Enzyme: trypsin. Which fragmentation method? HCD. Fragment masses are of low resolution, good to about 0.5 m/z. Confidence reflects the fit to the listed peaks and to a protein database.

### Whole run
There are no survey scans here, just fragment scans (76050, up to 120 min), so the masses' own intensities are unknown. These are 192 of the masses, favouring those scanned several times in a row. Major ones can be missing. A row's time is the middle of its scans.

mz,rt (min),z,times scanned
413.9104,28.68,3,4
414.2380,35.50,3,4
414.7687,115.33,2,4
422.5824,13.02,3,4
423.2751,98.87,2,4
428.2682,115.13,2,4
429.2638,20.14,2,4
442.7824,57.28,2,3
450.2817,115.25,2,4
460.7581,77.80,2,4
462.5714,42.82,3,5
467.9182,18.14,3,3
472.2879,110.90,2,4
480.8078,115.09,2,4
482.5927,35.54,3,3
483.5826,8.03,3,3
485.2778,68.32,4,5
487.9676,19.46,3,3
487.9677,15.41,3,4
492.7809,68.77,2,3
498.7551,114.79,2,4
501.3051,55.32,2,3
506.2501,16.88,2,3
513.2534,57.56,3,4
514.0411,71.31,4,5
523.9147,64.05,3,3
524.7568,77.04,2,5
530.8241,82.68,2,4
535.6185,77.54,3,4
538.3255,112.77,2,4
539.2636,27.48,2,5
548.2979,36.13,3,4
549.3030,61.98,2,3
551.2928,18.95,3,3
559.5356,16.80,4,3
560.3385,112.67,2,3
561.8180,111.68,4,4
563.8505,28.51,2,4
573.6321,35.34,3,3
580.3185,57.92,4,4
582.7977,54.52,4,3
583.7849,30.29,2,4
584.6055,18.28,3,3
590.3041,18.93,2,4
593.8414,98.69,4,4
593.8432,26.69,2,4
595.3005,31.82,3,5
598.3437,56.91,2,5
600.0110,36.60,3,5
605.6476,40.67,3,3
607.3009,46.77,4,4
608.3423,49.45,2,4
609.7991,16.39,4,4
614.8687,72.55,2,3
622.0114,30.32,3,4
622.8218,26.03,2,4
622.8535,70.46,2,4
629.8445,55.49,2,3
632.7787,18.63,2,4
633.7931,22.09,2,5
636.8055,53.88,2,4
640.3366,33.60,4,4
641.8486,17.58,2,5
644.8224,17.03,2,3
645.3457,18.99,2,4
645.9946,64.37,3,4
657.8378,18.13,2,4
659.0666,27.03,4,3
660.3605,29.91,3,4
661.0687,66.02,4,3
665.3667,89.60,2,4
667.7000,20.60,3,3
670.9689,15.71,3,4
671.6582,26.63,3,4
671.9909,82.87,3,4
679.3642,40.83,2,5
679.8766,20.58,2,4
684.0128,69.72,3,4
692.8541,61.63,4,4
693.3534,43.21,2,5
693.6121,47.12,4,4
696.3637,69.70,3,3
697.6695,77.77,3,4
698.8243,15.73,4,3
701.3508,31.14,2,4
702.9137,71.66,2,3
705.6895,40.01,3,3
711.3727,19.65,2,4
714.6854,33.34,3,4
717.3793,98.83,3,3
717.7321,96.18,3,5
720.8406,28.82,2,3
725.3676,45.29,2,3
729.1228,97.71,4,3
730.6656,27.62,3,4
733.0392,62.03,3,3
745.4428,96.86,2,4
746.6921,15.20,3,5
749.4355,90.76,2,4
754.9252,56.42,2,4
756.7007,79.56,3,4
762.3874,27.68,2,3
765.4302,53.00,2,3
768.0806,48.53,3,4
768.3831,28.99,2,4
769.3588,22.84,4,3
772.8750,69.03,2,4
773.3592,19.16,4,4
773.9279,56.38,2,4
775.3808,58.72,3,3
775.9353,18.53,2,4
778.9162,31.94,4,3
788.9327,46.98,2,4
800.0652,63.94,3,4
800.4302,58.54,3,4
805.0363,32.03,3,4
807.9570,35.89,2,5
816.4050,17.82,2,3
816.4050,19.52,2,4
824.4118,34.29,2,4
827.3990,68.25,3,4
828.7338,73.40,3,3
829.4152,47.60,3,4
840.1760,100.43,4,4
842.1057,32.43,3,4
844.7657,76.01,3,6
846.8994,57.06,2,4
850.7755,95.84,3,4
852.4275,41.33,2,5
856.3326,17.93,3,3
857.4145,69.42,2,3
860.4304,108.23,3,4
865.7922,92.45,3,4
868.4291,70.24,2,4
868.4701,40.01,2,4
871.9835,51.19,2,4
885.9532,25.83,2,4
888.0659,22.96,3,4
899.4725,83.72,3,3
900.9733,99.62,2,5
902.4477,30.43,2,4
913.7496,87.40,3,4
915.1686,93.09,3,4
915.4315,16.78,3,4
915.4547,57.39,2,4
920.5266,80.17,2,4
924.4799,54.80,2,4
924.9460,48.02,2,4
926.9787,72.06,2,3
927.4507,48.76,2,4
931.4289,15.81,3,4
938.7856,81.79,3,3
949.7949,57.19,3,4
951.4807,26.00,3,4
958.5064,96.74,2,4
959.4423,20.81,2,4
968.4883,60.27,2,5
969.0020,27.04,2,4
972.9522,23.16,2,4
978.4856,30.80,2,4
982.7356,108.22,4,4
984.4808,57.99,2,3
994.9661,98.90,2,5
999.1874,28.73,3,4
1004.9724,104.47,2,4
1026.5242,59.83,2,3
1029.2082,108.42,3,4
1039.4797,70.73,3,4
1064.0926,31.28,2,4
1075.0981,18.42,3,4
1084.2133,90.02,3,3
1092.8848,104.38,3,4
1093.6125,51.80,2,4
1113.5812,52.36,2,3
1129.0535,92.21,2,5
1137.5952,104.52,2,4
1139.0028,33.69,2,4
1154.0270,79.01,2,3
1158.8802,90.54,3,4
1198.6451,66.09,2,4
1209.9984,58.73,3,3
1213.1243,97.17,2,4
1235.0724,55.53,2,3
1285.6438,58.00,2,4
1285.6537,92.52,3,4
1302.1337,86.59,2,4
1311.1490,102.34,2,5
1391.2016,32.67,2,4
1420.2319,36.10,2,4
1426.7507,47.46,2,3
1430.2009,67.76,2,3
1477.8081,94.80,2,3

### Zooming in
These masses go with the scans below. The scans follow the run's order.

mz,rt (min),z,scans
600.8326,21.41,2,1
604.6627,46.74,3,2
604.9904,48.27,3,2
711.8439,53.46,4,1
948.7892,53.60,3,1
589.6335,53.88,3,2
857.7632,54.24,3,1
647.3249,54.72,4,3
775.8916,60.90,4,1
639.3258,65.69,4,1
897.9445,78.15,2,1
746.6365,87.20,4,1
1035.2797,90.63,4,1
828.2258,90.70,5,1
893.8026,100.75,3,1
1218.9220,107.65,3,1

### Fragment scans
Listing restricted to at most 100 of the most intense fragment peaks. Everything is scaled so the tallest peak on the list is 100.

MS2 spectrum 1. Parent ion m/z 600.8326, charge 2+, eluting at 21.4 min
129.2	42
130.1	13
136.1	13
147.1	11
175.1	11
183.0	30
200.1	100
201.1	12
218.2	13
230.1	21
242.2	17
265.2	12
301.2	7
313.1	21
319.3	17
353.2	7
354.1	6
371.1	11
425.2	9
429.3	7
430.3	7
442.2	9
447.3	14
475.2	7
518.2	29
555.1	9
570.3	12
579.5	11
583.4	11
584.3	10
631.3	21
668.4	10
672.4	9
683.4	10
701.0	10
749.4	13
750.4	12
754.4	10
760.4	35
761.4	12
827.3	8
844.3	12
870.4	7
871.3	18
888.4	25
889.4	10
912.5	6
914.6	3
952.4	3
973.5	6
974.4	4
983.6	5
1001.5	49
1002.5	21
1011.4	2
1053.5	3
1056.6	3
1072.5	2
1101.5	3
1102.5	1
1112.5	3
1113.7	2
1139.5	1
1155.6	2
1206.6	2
Peak identities:
ion	m/z
y2	218.2
y3	319.3
y4	447.3
y5	518.2
y6	631.3
y7	760.4
y8	888.4
y9	1001.5
b2	200.1
b3	313.1
b5	570.3
b6	683.4
b7	754.4
y3-H2O	301.2
y4-H2O	429.3
y8-H2O	870.4
y10-NH3	1112.5
b2-NH3	183.0
y7 isotope	761.4
y8 isotope	889.4
y9 isotope	1002.5
y10-NH3 isotope	1113.7
Top hit: AQLQEIAQTKA
Confidence: 99%
Other possibilities: -

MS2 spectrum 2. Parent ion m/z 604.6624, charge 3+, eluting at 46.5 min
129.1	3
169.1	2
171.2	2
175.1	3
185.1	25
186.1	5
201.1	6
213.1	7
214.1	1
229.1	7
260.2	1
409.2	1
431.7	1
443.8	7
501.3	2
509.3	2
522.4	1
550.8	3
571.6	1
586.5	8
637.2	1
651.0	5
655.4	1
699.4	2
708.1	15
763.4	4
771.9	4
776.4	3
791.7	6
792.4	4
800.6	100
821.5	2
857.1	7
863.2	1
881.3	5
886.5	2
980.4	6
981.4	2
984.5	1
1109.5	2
Peak identities:
ion	m/z
y1	175.1
y8	886.5
y8(2+)	443.8
y9(2+)	501.3
y10(2+)	550.8
y11(2+)	586.5
y12(2+)	651.0
y13(2+)	708.1
y14(2+)	771.9
y15(2+)	800.6
y16(2+)	857.1
b2	213.1
b10-NH3	980.4
a2	185.1
b10-NH3 isotope	981.4
Top hit: VIGQNEAVDAVSNAIRR
Confidence: 99%
Other possibilities: -

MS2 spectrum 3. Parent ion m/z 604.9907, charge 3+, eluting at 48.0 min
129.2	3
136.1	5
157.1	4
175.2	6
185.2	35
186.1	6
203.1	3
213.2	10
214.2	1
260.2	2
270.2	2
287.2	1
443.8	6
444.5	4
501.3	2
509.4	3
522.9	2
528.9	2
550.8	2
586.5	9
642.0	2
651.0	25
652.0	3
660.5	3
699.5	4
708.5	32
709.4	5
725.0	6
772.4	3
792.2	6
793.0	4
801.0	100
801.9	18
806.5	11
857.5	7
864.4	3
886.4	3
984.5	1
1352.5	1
Compared with scan 2, the neutral mass is about 0.98 Da heavier. The peaks in common include scan 2's y8(2+), y9(2+), y11(2+), y12(2+), y13(2+), y14(2+), y15(2+) and y16(2+).
Peak identities:
ion	m/z
y1	175.2
y8	886.4
y8(2+)	443.8
y9(2+)	501.3
y11(2+)	586.5
y12(2+)	651.0
y13(2+)	708.5
y14(2+)	772.4
y15(2+)	801.0
y16(2+)	857.5
b2	213.2
b3	270.2
y1-H2O	157.1
y15-H2O(2+)	792.2
a2	185.2
Top hit: VIGQN[Deamidated]EAVDAVSNAIRR
Confidence: 95%
Other possibilities: -

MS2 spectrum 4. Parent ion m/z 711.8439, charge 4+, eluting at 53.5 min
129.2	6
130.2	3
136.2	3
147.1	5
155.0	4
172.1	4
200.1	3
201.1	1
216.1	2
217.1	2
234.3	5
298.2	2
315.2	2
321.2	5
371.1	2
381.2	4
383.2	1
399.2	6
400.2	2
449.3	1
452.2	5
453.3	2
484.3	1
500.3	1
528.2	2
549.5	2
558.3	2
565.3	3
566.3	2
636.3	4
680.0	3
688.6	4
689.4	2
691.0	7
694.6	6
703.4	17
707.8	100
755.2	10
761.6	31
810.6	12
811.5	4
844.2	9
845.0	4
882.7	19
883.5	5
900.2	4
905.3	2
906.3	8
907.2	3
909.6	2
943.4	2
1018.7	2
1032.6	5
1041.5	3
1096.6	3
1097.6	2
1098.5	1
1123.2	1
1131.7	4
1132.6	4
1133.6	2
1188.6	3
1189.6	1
Peak identities:
ion	m/z
y1	147.1
y2	234.3
y3	321.2
y4	452.2
y5	565.3
y6	636.3
y9	1041.5
y10	1188.6
y19(3+)	761.6
y20(3+)	810.6
y21(3+)	844.2
y22(3+)	882.7
y23(3+)	906.3
b2	200.1
b3	315.2
y1-H2O	129.2
y2-NH3	217.1
b3-NH3	298.2
b4-NH3	399.2
a2	172.1
precursor-H2O(4+)	707.8
imm Y	136.2
b4-NH3 isotope	400.2
y10 isotope	1189.6
Top hit: QADTFPDRDHFGRIFYNQAIMSSK
Confidence: 99%
Other possibilities: -

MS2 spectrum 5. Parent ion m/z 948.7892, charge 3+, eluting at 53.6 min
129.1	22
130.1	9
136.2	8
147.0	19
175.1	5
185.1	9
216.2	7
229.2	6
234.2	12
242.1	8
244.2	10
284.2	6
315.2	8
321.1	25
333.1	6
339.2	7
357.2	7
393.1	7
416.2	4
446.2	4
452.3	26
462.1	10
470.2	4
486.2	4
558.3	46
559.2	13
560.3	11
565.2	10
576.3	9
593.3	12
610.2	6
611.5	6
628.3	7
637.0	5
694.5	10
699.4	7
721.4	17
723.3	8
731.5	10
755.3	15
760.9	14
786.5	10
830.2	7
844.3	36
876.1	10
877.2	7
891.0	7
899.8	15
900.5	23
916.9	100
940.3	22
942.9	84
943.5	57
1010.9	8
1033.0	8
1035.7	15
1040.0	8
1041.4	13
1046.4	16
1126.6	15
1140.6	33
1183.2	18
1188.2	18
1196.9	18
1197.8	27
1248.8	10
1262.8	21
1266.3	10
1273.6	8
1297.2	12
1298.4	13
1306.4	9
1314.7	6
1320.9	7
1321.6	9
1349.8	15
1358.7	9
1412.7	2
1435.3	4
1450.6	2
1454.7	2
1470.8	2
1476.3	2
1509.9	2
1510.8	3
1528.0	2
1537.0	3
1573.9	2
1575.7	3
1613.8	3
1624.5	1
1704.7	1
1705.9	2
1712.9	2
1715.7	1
Same neutral mass as scan 4, in a different charge state and at about the same time. The peaks in common include scan 4's b3, y1, y2, y3, y4, y5, y9 and y21(3+).
Peak identities:
ion	m/z
y1	147.0
y2	234.2
y3	321.1
y4	452.3
y5	565.2
y9	1041.4
y15(2+)	899.8
y17(2+)	1035.7
y21(3+)	844.3
y23(2+)	1358.7
b3	315.2
b4	416.2
b9	1046.4
b19(2+)	1140.6
b19(3+)	760.9
b20(2+)	1196.9
b21(2+)	1262.8
b22(2+)	1306.4
y1-H2O	129.1
y2-H2O	216.2
y15-H2O(2+)	891.0
b22-H2O(2+)	1297.2
b12(2+) or b17(3+)	694.5
b23(2+) or y23-H2O(2+)	1349.8
precursor-H2O(3+)	942.9
precursor-NH3(3+)	943.5
imm Y	136.2
Top hit: QADTFPDRDHFGRIFYNQAIMSSK
Confidence: 99%
Other possibilities: -

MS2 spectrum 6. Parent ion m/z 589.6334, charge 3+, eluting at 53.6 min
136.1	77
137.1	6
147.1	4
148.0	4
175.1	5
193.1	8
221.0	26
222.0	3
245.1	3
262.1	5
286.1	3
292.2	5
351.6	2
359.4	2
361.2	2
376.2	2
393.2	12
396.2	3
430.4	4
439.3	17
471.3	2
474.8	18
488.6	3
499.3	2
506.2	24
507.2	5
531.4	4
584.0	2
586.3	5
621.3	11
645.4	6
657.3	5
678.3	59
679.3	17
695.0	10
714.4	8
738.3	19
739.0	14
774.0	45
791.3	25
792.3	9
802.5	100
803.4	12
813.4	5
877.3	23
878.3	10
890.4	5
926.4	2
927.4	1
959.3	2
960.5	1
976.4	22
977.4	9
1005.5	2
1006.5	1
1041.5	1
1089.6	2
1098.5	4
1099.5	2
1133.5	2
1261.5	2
Peak identities:
ion	m/z
y1	175.1
y2	262.1
y3	393.2
y4	506.2
y5	621.3
y6	678.3
y7	791.3
y7(2+)	396.2
y8	890.4
y9	1005.5
y10	1133.5
y11(2+)	645.4
y12(2+)	695.0
y13(2+)	738.3
y14(2+)	774.0
y15(2+)	802.5
b2	221.0
b3	292.2
b8	877.3
b8(2+)	439.3
b9	976.4
b9(2+)	488.6
b10	1089.6
b12	1261.5
y2-NH3	245.1
b4-H2O	361.2
a2	193.1
imm Y	136.1
y4 isotope	507.2
y6 isotope	679.3
y7 isotope	792.3
b8 isotope	878.3
b9 isotope	977.4
y9 isotope	1006.5
Top hit: YGASVRQDVLGDLMSR
Confidence: 99%
Other possibilities: -

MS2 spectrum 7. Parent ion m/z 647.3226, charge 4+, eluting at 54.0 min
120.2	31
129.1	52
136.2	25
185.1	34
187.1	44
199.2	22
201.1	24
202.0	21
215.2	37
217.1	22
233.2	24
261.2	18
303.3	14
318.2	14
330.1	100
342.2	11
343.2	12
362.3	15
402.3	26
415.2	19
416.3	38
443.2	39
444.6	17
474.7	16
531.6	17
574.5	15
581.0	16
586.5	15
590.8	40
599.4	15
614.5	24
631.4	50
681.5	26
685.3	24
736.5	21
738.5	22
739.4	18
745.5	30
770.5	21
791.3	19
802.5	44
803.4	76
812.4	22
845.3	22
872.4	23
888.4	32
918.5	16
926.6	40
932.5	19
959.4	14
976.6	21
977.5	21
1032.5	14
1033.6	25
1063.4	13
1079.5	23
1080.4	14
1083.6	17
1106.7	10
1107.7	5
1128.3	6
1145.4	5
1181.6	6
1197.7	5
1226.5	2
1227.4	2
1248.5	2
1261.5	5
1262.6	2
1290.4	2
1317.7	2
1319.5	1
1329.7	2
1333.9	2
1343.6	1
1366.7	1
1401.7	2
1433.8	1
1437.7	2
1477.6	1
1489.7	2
Peak identities:
ion	m/z
y3	416.3
y4	531.6
y6	791.3
y7	888.4
y9(2+)	574.5
y10	1261.5
y10(2+)	631.4
y12(2+)	745.5
y13(2+)	802.5
y15(2+)	926.6
y17(2+)	1033.6
y18(3+)	738.5
b11	1226.5
y1-H2O	129.1
y12-H2O(2+)	736.5
b2-NH3	185.1
b10-H2O	1079.5
y2 or b3	303.3
imm F	120.2
b10-H2O isotope	1080.4
y10 isotope	1262.6
Top hit: NSTAM[Oxidation]LTTFNEVNMKPIM[Oxidation]DLRK
Confidence: 90%
Other possibilities: NSTAM[Oxidation]LTTFNEVNM[Oxidation]KPIMDLRK (confidence 10%)

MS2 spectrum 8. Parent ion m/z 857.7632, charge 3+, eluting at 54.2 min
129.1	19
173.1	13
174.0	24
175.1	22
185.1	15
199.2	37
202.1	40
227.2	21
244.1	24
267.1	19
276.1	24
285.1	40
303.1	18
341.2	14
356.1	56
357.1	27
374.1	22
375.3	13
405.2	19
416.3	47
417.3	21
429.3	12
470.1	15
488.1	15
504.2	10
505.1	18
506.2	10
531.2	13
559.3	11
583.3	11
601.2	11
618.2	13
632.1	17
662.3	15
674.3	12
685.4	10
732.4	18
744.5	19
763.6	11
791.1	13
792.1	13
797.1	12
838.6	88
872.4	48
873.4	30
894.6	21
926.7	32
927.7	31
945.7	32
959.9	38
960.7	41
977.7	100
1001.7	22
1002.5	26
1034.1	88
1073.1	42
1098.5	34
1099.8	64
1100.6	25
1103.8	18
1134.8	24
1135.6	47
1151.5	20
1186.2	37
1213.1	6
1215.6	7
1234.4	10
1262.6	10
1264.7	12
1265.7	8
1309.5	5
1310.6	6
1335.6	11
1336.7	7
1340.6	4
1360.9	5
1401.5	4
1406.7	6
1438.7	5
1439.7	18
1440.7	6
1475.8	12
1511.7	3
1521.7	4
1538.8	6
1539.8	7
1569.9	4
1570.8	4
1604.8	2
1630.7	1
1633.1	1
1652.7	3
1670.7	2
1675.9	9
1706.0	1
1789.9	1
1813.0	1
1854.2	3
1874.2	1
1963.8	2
Compared with scan 7, this peptide measures about 14.99 Da lighter. Shared peaks include scan 7's y3, y4 and y15(2+).
Peak identities:
ion	m/z
y3	416.3
y4	531.2
y5	662.3
y7	872.4
y10	1262.6
y10(2+)	632.1
y13	1604.8
y15(2+)	926.7
y16(2+)	977.7
y17(2+)	1034.1
y18(2+)	1099.8
y20(3+)	791.1
b2	202.1
b4	374.1
b5	505.1
b6	618.2
b12	1309.5
b21(2+)	1213.1
y1-H2O	129.1
b2-NH3	185.1
b4-H2O	356.1
b5-NH3	488.1
b6-NH3	601.2
b13-H2O	1406.7
a2	174.0
b3-H2O or y2-H2O	285.1
y2 or b3	303.1
y7 isotope	873.4
Top hit: NSTAMLTTFNEVN[Deamidated]M[Oxidation]KPIMDLRK
Confidence: 70%
Other possibilities: NSTAMLTTFN[Deamidated]EVNM[Oxidation]KPIMDLRK (confidence 15%)

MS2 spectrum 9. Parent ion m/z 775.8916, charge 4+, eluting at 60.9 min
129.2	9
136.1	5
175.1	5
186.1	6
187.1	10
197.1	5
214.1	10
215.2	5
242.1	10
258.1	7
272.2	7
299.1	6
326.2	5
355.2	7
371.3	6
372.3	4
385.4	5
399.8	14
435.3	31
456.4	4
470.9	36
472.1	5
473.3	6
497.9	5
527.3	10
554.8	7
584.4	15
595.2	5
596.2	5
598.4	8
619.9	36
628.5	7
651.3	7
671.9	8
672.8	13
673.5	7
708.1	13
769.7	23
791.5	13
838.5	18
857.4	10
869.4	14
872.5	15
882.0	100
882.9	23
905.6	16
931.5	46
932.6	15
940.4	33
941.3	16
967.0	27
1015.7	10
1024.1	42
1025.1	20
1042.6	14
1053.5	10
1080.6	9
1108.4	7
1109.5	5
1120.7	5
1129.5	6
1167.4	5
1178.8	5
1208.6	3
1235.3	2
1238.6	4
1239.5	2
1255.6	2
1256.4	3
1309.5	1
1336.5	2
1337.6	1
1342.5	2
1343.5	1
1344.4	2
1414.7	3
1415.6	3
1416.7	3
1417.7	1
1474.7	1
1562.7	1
Peak identities:
ion	m/z
y1	175.1
y12(2+)	672.8
y15(2+)	838.5
y16(2+)	882.0
y17(2+)	931.5
y18(2+)	967.0
y19(2+)	1024.1
y20(2+)	1080.6
b5	651.3
b5(2+)	326.2
b6(2+)	399.8
b7	869.4
b7(2+)	435.3
b8	940.4
b8(2+)	470.9
b9	1053.5
b9(2+)	527.3
b10	1167.4
b10(2+)	584.4
b11	1238.6
b11(2+)	619.9
y4-NH3	473.3
y11-H2O	1255.6
a1	129.2
b8 isotope	941.3
b11 isotope	1239.5
Top hit: RHDEIFAAINAVSESDAQTRQQAAAIMR with an M+1 precursor
Confidence: 90%
Other possibilities: -

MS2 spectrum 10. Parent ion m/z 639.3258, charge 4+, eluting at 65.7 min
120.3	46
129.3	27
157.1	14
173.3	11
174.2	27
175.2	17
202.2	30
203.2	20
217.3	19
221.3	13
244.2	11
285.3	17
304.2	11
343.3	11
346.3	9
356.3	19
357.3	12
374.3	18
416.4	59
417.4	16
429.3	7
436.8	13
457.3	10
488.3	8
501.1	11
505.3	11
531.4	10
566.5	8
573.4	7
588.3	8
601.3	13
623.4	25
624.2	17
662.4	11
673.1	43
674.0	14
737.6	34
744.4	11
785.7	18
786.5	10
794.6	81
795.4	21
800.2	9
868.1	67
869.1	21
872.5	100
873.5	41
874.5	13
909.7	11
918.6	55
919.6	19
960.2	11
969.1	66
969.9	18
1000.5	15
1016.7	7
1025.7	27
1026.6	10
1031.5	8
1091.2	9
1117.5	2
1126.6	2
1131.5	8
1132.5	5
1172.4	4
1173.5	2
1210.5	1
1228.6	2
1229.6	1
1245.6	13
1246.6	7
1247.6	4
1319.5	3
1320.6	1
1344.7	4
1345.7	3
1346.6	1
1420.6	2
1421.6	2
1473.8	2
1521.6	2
Peak identities:
ion	m/z
y3	416.4
y4	531.4
y5	662.4
y7	872.5
y7(2+)	436.8
y8	1000.5
y8(2+)	501.1
y9	1131.5
y9(2+)	566.5
y10	1245.6
y10(2+)	623.4
y11	1344.7
y11(2+)	673.1
y12	1473.8
y12(2+)	737.6
y13(2+)	794.6
y14(2+)	868.1
y15(2+)	918.6
y16(2+)	969.1
y17(2+)	1025.7
y18(2+)	1091.2
b2	202.2
b4	374.3
b5	505.3
b11	1210.5
y1-H2O	129.3
y15-H2O(2+)	909.7
y16-H2O(2+)	960.2
y17-H2O(2+)	1016.7
b4-H2O	356.3
b5-NH3	488.3
b6-NH3	601.3
a2	174.2
a4	346.3
y2-H2O or b3-H2O	285.3
imm F	120.3
y3 isotope	417.4
y7 isotope	873.5
y9 isotope	1132.5
y10 isotope	1246.6
y11 isotope	1345.7
Top hit: NSTAMLTTFNEVNMKPIMDLRK
Confidence: 99%
Other possibilities: -

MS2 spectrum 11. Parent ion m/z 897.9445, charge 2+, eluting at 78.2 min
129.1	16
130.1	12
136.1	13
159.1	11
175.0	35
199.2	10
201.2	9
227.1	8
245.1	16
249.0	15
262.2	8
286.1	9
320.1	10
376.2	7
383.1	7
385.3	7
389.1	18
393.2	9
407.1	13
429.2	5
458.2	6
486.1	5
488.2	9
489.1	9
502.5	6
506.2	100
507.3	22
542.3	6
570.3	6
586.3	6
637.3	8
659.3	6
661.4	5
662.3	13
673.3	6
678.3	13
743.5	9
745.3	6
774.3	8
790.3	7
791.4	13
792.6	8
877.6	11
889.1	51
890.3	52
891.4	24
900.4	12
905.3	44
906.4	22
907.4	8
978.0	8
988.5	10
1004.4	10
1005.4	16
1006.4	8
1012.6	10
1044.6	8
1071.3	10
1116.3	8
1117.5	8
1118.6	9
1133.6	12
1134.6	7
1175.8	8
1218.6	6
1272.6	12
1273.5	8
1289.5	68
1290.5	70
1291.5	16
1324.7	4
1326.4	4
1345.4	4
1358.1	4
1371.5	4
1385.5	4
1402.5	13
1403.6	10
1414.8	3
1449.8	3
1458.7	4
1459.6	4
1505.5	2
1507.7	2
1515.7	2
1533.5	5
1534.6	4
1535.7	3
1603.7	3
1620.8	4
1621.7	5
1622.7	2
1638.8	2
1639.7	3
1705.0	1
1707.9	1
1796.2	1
Relative to scan 6, the neutral mass is about 28.00 Da heavier. Shared peaks include that scan's y1, y2, y3, y6, y7, y8, y9 and y10. Shifted by that mass: scan 6's b2 to 249.0, b3 to 320.1, b8 to 905.3, b9 to 1004.4.
Peak identities:
ion	m/z
y1	175.0
y2	262.2
y3	393.2
y6	678.3
y7	791.4
y8	890.3
y9	1005.4
y10	1133.6
b2	249.0
b3	320.1
b4	407.1
b6	662.3
b7	790.3
b8	905.3
b9	1004.4
b13	1402.5
b14	1533.5
b15	1620.8
y2-NH3	245.1
y3-NH3	376.2
y6-NH3	661.4
y9-NH3	988.5
y13-NH3	1458.7
b4-H2O	389.1
b13-NH3	1385.5
b14-H2O	1515.7
b5-H2O or y4-H2O	488.2
y4-NH3 or b5-NH3	489.1
y4 or b5	506.2
y11-NH3 or b12-NH3	1272.6
y11 or b12	1289.5
precursor-H2O(2+)	889.1
imm Y	136.1
y7 isotope	792.6
y8 isotope	891.4
b8 isotope	906.4
y9 isotope	1006.4
y10 isotope	1134.6
b13 isotope	1403.6
b14 isotope	1534.6
b15 isotope	1621.7
Top hit: [Formyl]-YGASVRQDVLGDLMSR
Confidence: 85%
Other possibilities: -

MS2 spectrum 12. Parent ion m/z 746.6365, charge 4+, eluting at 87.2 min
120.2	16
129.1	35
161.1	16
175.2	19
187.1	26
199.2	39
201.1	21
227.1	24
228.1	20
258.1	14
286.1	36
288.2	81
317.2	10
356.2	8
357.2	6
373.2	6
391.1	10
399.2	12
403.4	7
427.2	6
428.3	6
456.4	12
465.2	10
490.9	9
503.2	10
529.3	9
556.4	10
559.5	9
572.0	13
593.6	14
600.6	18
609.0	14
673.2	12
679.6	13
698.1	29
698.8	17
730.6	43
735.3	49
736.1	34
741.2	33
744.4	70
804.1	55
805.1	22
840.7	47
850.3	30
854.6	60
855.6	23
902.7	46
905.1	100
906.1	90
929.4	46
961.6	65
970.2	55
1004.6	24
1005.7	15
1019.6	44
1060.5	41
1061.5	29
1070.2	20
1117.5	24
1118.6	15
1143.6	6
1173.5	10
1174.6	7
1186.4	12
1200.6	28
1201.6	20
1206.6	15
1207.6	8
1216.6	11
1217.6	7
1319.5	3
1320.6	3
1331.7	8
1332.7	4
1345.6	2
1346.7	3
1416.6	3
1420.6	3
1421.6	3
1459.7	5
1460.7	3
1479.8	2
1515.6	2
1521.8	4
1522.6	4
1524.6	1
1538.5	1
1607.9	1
Peak identities:
ion	m/z
y1	175.2
y2	288.2
y3	403.4
y6	744.4
y9	1117.5
y9(2+)	559.5
y10	1216.6
y10(2+)	609.0
y11	1345.6
y11(2+)	673.2
y12	1459.7
y12(2+)	730.6
y13(2+)	804.1
y14(2+)	854.6
y15(2+)	905.1
y16(2+)	961.6
b2	227.1
b3	356.2
b4	427.2
b9	929.4
b9(2+)	465.2
b10	1060.5
b11	1173.5
a2	199.2
a4	399.2
imm F	120.2
b10 isotope	1061.5
y9 isotope	1118.6
b11 isotope	1174.6
y10 isotope	1217.6
y12 isotope	1460.7
Top hit: LLEAKN[Deamidated]STAMLTTFNEVNMKPIMDLR with an M+2 precursor
Confidence: 90%
Other possibilities: -

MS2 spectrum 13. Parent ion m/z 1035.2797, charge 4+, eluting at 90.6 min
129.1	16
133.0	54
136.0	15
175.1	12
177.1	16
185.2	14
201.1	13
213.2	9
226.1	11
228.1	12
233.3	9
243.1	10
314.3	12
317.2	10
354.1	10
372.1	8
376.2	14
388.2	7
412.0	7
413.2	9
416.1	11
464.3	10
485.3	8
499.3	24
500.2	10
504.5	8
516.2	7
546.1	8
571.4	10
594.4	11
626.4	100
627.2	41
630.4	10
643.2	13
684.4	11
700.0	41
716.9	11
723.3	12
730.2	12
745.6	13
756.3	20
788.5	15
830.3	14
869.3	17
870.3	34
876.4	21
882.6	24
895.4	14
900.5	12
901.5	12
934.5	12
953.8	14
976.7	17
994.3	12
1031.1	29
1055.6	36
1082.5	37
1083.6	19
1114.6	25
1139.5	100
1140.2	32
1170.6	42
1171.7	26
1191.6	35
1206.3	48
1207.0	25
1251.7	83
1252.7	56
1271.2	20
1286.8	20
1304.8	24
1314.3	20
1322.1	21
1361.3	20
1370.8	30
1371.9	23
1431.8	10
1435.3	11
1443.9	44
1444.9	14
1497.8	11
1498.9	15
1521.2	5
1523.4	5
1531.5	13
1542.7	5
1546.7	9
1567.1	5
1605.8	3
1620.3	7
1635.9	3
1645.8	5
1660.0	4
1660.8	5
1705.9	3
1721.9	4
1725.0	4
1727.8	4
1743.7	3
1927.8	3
Peak identities:
ion	m/z
y1	175.1
y4	499.3
y5(2+)	314.3
y6	756.3
y9	1055.6
y11	1251.7
y11(2+)	626.4
y12(2+)	700.0
b7	730.2
b13	1531.5
b20(2+)	1170.6
b21(2+)	1206.3
b23(3+)	876.4
b25(2+)	1443.9
b15-H2O	1727.8
b23-H2O(2+)	1304.8
imm Y	136.0
y4 isotope	500.2
y11 isotope	1252.7
Top hit: GLDSNKDQSYFLYTLSHEQIAQSLFPVGELEKPQVR with an M+1 precursor
Confidence: 75%
Other possibilities: GLDSNKDQSYFLYTLSHEQIAQ[Deamidated]SLFPVGELEKPQVR (confidence 10%)

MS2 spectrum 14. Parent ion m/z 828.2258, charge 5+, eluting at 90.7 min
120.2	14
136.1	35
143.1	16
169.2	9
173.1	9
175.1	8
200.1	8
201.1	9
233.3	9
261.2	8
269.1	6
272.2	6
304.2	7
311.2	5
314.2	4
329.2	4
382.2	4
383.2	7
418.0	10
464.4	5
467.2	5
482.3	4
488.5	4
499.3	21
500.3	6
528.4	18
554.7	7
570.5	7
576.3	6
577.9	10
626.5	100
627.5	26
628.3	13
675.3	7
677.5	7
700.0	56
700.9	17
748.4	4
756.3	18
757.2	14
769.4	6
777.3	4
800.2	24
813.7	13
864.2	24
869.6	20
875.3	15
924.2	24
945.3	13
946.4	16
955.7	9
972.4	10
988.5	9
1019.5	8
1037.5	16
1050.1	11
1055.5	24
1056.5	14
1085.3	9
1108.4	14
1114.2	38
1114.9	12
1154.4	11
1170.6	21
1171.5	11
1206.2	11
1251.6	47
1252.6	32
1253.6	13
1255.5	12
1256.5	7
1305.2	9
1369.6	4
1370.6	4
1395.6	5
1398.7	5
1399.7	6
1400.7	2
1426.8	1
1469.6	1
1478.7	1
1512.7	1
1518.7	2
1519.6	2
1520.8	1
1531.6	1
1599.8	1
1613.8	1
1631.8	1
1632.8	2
Peak identities:
ion	m/z
y1	175.1
y4	499.3
y5(2+)	314.2
y6	756.3
y9	1055.5
y9(2+)	528.4
y10	1154.4
y10(2+)	577.9
y11	1251.6
y11(2+)	626.5
y12	1398.7
y12(2+)	700.0
y20(3+)	769.4
b9	945.3
b10	1108.4
b10(2+)	554.7
b11	1255.5
b13	1531.6
b18(2+)	1050.1
b19(2+)	1114.2
b20(2+)	1170.6
b21(2+)	1206.2
y4-NH3	482.3
y9-H2O	1037.5
a2	143.1
y7 or y23(3+)	869.6
imm Y	136.1
y4 isotope	500.3
y9 isotope	1056.5
y11 isotope	1252.6
b11 isotope	1256.5
y12 isotope	1399.7
Top hit: GLDSNKDQSYFLYTLSHEQIAQSLFPVGELEKPQVR
Confidence: 99%
Other possibilities: -

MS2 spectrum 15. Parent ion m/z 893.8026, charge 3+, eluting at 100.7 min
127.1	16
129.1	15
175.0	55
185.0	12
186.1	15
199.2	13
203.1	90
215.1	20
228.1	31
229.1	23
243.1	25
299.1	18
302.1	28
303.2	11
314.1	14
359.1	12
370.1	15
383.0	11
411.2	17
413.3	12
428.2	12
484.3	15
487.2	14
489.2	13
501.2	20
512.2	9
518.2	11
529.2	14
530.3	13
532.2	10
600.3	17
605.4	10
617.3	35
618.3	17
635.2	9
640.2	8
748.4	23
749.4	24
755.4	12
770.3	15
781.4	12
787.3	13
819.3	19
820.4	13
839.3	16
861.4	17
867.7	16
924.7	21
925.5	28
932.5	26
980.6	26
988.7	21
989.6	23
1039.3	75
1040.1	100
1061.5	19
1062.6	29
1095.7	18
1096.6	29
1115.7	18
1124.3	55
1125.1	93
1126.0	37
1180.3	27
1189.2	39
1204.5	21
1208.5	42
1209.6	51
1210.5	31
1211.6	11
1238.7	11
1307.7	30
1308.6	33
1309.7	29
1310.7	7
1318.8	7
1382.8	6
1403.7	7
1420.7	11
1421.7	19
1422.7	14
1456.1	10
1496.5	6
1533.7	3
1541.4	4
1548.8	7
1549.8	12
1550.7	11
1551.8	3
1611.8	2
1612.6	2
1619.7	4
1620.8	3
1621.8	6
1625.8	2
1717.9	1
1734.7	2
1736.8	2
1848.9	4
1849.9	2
Peak identities:
ion	m/z
y2	303.2
y4	530.3
y5	617.3
y6	748.4
y7	861.4
y8	932.5
y9	1061.5
y10	1208.5
y11	1309.7
y14	1621.8
y16(2+)	925.5
y17(2+)	989.6
y18(2+)	1040.1
y19(2+)	1096.6
y20(2+)	1125.1
y21(2+)	1189.2
y22(2+)	1238.7
b2	203.1
b3	302.1
b5	487.2
y1-H2O	129.1
y13-NH3	1533.7
y17-H2O(2+)	980.6
b2-H2O	185.0
a2	175.0
b6 or y5-NH3	600.3
y5 isotope	618.3
y11 isotope	1310.7
Top hit: AMVQGITQNNAQITFEALMSNLRK with an M+1 precursor
Confidence: 99%
Other possibilities: -

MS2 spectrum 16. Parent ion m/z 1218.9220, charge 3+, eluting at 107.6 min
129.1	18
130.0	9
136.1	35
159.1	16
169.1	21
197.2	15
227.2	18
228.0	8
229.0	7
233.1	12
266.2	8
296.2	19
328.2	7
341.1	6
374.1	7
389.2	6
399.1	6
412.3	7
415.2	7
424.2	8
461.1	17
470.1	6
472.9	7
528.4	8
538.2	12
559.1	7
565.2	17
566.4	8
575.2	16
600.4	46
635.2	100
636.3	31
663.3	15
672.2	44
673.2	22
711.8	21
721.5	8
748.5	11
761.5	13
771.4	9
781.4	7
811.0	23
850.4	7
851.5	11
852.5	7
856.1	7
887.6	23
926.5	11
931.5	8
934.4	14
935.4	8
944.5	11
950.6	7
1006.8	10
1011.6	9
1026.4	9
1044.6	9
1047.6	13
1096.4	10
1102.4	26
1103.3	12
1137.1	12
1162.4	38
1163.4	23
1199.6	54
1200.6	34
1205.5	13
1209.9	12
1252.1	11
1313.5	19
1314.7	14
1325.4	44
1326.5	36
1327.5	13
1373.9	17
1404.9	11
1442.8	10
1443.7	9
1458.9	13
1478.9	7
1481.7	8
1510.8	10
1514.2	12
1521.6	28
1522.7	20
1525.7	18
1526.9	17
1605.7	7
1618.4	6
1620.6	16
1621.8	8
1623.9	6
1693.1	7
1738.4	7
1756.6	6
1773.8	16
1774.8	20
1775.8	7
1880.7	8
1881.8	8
Peak identities: none made
Top hit: none found

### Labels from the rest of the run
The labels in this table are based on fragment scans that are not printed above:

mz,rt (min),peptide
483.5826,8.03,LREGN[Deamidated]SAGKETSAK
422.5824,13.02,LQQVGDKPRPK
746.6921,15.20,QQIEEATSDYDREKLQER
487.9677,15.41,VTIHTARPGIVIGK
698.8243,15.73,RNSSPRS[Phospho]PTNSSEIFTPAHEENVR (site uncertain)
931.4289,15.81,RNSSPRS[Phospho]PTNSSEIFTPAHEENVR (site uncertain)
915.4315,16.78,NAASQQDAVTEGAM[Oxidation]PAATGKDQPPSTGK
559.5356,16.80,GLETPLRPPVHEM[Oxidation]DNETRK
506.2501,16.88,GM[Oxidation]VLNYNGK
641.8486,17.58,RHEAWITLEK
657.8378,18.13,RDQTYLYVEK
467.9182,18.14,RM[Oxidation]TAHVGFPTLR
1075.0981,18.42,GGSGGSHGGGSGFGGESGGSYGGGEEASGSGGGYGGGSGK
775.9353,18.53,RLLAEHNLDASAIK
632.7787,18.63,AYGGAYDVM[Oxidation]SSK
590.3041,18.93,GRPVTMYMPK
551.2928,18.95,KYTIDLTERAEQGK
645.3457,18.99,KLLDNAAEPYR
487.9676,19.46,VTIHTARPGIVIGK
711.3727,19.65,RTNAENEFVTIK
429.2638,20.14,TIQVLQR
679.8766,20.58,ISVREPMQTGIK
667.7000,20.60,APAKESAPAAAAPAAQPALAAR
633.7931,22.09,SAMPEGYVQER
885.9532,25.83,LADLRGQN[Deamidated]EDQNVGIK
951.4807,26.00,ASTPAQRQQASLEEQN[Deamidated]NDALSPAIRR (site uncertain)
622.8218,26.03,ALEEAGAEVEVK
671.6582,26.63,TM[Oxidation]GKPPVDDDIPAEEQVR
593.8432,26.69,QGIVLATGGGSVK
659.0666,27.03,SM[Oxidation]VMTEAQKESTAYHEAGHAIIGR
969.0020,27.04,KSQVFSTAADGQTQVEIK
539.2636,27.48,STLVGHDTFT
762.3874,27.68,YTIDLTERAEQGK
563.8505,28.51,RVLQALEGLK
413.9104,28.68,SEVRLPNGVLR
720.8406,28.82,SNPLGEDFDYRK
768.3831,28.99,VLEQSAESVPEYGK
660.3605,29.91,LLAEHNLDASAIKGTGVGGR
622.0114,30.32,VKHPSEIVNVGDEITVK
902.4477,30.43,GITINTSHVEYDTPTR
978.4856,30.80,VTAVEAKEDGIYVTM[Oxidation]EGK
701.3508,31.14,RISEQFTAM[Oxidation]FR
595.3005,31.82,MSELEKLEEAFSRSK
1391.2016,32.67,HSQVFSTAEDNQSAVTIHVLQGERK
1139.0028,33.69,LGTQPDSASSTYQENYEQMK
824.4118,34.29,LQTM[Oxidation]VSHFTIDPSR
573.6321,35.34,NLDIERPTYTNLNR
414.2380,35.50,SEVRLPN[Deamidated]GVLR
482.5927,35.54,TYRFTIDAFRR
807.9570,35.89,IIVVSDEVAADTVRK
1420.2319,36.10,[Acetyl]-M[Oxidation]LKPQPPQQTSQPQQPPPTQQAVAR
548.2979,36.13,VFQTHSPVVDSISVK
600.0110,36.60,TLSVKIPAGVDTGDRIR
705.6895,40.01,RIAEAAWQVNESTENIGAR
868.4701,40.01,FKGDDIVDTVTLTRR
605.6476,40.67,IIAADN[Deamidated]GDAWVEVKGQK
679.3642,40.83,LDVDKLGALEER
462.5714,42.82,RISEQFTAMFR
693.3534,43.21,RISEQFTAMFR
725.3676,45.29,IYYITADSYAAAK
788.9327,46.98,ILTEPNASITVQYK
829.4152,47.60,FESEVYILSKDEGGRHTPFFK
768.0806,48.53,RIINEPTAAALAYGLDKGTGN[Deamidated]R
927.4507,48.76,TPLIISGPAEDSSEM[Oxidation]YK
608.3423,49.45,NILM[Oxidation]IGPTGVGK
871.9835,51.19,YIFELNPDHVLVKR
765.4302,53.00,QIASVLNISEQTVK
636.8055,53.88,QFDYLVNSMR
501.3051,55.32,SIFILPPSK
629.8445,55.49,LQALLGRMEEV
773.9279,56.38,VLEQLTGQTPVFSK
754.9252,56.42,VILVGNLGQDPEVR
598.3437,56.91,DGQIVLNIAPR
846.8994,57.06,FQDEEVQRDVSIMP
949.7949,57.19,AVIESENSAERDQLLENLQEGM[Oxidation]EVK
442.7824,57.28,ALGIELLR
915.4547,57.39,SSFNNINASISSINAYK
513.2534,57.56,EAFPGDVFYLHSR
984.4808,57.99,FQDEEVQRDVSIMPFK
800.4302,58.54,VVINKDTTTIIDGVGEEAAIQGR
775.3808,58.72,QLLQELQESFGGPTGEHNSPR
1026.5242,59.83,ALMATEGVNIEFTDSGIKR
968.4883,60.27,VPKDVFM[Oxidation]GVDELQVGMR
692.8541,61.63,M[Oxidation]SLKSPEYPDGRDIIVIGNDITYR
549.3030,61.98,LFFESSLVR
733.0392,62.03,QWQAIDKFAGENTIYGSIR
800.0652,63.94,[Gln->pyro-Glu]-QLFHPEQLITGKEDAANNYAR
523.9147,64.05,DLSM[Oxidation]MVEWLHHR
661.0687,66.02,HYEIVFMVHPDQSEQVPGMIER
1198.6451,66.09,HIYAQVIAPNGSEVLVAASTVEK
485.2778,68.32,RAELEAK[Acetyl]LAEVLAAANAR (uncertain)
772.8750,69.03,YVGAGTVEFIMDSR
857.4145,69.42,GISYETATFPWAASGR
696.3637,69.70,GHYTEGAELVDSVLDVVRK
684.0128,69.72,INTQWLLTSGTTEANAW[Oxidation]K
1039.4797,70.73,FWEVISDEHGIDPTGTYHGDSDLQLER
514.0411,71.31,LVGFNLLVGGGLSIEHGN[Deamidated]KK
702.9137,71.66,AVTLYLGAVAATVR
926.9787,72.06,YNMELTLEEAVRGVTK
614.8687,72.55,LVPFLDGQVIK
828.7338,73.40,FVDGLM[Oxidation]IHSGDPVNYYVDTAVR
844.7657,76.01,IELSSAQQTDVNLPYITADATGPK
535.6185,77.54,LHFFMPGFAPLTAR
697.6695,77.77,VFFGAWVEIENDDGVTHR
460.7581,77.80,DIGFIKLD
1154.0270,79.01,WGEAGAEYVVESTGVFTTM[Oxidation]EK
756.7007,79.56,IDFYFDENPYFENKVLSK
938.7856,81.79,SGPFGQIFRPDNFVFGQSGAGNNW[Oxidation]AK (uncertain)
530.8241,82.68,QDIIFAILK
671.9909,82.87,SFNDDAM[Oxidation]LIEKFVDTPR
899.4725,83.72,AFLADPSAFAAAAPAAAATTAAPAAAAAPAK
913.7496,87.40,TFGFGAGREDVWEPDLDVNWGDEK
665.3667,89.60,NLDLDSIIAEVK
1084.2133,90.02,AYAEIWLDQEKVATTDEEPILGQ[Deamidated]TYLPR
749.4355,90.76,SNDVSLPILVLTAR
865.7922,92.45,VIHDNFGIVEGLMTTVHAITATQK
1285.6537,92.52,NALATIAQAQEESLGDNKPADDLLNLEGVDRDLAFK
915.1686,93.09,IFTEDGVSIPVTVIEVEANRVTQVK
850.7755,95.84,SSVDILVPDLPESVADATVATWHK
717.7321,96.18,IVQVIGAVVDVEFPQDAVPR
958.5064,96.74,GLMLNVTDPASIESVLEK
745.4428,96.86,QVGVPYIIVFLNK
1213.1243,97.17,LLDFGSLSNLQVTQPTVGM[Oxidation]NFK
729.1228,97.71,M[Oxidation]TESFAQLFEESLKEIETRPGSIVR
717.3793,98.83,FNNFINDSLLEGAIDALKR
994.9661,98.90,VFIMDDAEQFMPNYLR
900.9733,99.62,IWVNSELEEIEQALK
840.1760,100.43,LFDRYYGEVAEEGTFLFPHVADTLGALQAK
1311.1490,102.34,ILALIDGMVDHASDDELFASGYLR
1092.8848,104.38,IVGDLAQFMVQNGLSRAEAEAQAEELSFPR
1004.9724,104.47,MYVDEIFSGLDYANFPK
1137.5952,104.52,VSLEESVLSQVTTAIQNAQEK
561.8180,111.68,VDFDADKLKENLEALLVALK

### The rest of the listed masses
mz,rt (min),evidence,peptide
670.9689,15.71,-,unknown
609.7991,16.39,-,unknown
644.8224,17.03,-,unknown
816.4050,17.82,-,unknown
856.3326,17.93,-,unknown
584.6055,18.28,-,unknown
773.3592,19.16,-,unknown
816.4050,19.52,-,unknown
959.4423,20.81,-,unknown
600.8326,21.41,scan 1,AQLQEIAQTKA
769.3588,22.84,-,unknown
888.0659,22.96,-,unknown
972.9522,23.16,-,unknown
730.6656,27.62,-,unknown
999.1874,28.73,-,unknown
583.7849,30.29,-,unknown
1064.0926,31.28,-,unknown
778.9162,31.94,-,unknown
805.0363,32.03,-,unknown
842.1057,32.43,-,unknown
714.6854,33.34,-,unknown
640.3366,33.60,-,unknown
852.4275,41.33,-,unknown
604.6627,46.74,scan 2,VIGQNEAVDAVSNAIRR
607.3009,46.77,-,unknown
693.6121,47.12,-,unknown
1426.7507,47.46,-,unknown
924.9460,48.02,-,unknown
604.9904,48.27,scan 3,VIGQN[Deamidated]EAVDAVSNAIRR
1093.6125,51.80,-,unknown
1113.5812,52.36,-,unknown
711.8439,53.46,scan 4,QADTFPDRDHFGRIFYNQAIMSSK
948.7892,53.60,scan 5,QADTFPDRDHFGRIFYNQAIMSSK
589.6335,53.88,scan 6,YGASVRQDVLGDLMSR
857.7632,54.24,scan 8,NSTAMLTTFNEVN[Deamidated]M[Oxidation]KPIMDLRK (site uncertain)
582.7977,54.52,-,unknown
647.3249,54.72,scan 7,NSTAM[Oxidation]LTTFNEVNMKPIM[Oxidation]DLRK (site uncertain)
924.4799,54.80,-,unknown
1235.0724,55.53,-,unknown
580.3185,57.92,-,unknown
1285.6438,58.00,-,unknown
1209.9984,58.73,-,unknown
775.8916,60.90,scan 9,RHDEIFAAINAVSESDAQTRQQAAAIMR with an M+1 precursor
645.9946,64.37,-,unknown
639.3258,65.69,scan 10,NSTAMLTTFNEVNMKPIMDLRK
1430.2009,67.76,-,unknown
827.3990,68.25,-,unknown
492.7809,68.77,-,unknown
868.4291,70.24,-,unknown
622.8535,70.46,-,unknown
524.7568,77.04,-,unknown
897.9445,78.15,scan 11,[Formyl]-YGASVRQDVLGDLMSR
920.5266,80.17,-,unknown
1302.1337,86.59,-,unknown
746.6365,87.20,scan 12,LLEAKN[Deamidated]STAMLTTFNEVNMKPIMDLR with an M+2 precursor
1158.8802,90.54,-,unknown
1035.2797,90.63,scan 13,GLDSNKDQSYFLYTLSHEQIAQSLFPVGELEKPQVR with an M+1 precursor (uncertain)
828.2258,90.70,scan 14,GLDSNKDQSYFLYTLSHEQIAQSLFPVGELEKPQVR
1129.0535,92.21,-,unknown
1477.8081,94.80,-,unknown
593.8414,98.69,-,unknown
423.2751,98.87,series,"probably a PEG-type polymer or detergent, one of a series 44.026 Da apart in neutral mass"
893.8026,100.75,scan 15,AMVQGITQNNAQITFEALMSNLRK with an M+1 precursor
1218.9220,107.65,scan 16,unknown
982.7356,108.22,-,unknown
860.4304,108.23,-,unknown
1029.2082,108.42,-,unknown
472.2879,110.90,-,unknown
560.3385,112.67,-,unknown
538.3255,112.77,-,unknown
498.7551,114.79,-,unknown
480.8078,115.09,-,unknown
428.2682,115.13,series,"probably a PEG-type polymer or detergent, one of a series 44.026 Da apart in neutral mass"
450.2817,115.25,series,"probably a PEG-type polymer or detergent, one of a series 44.026 Da apart in neutral mass"
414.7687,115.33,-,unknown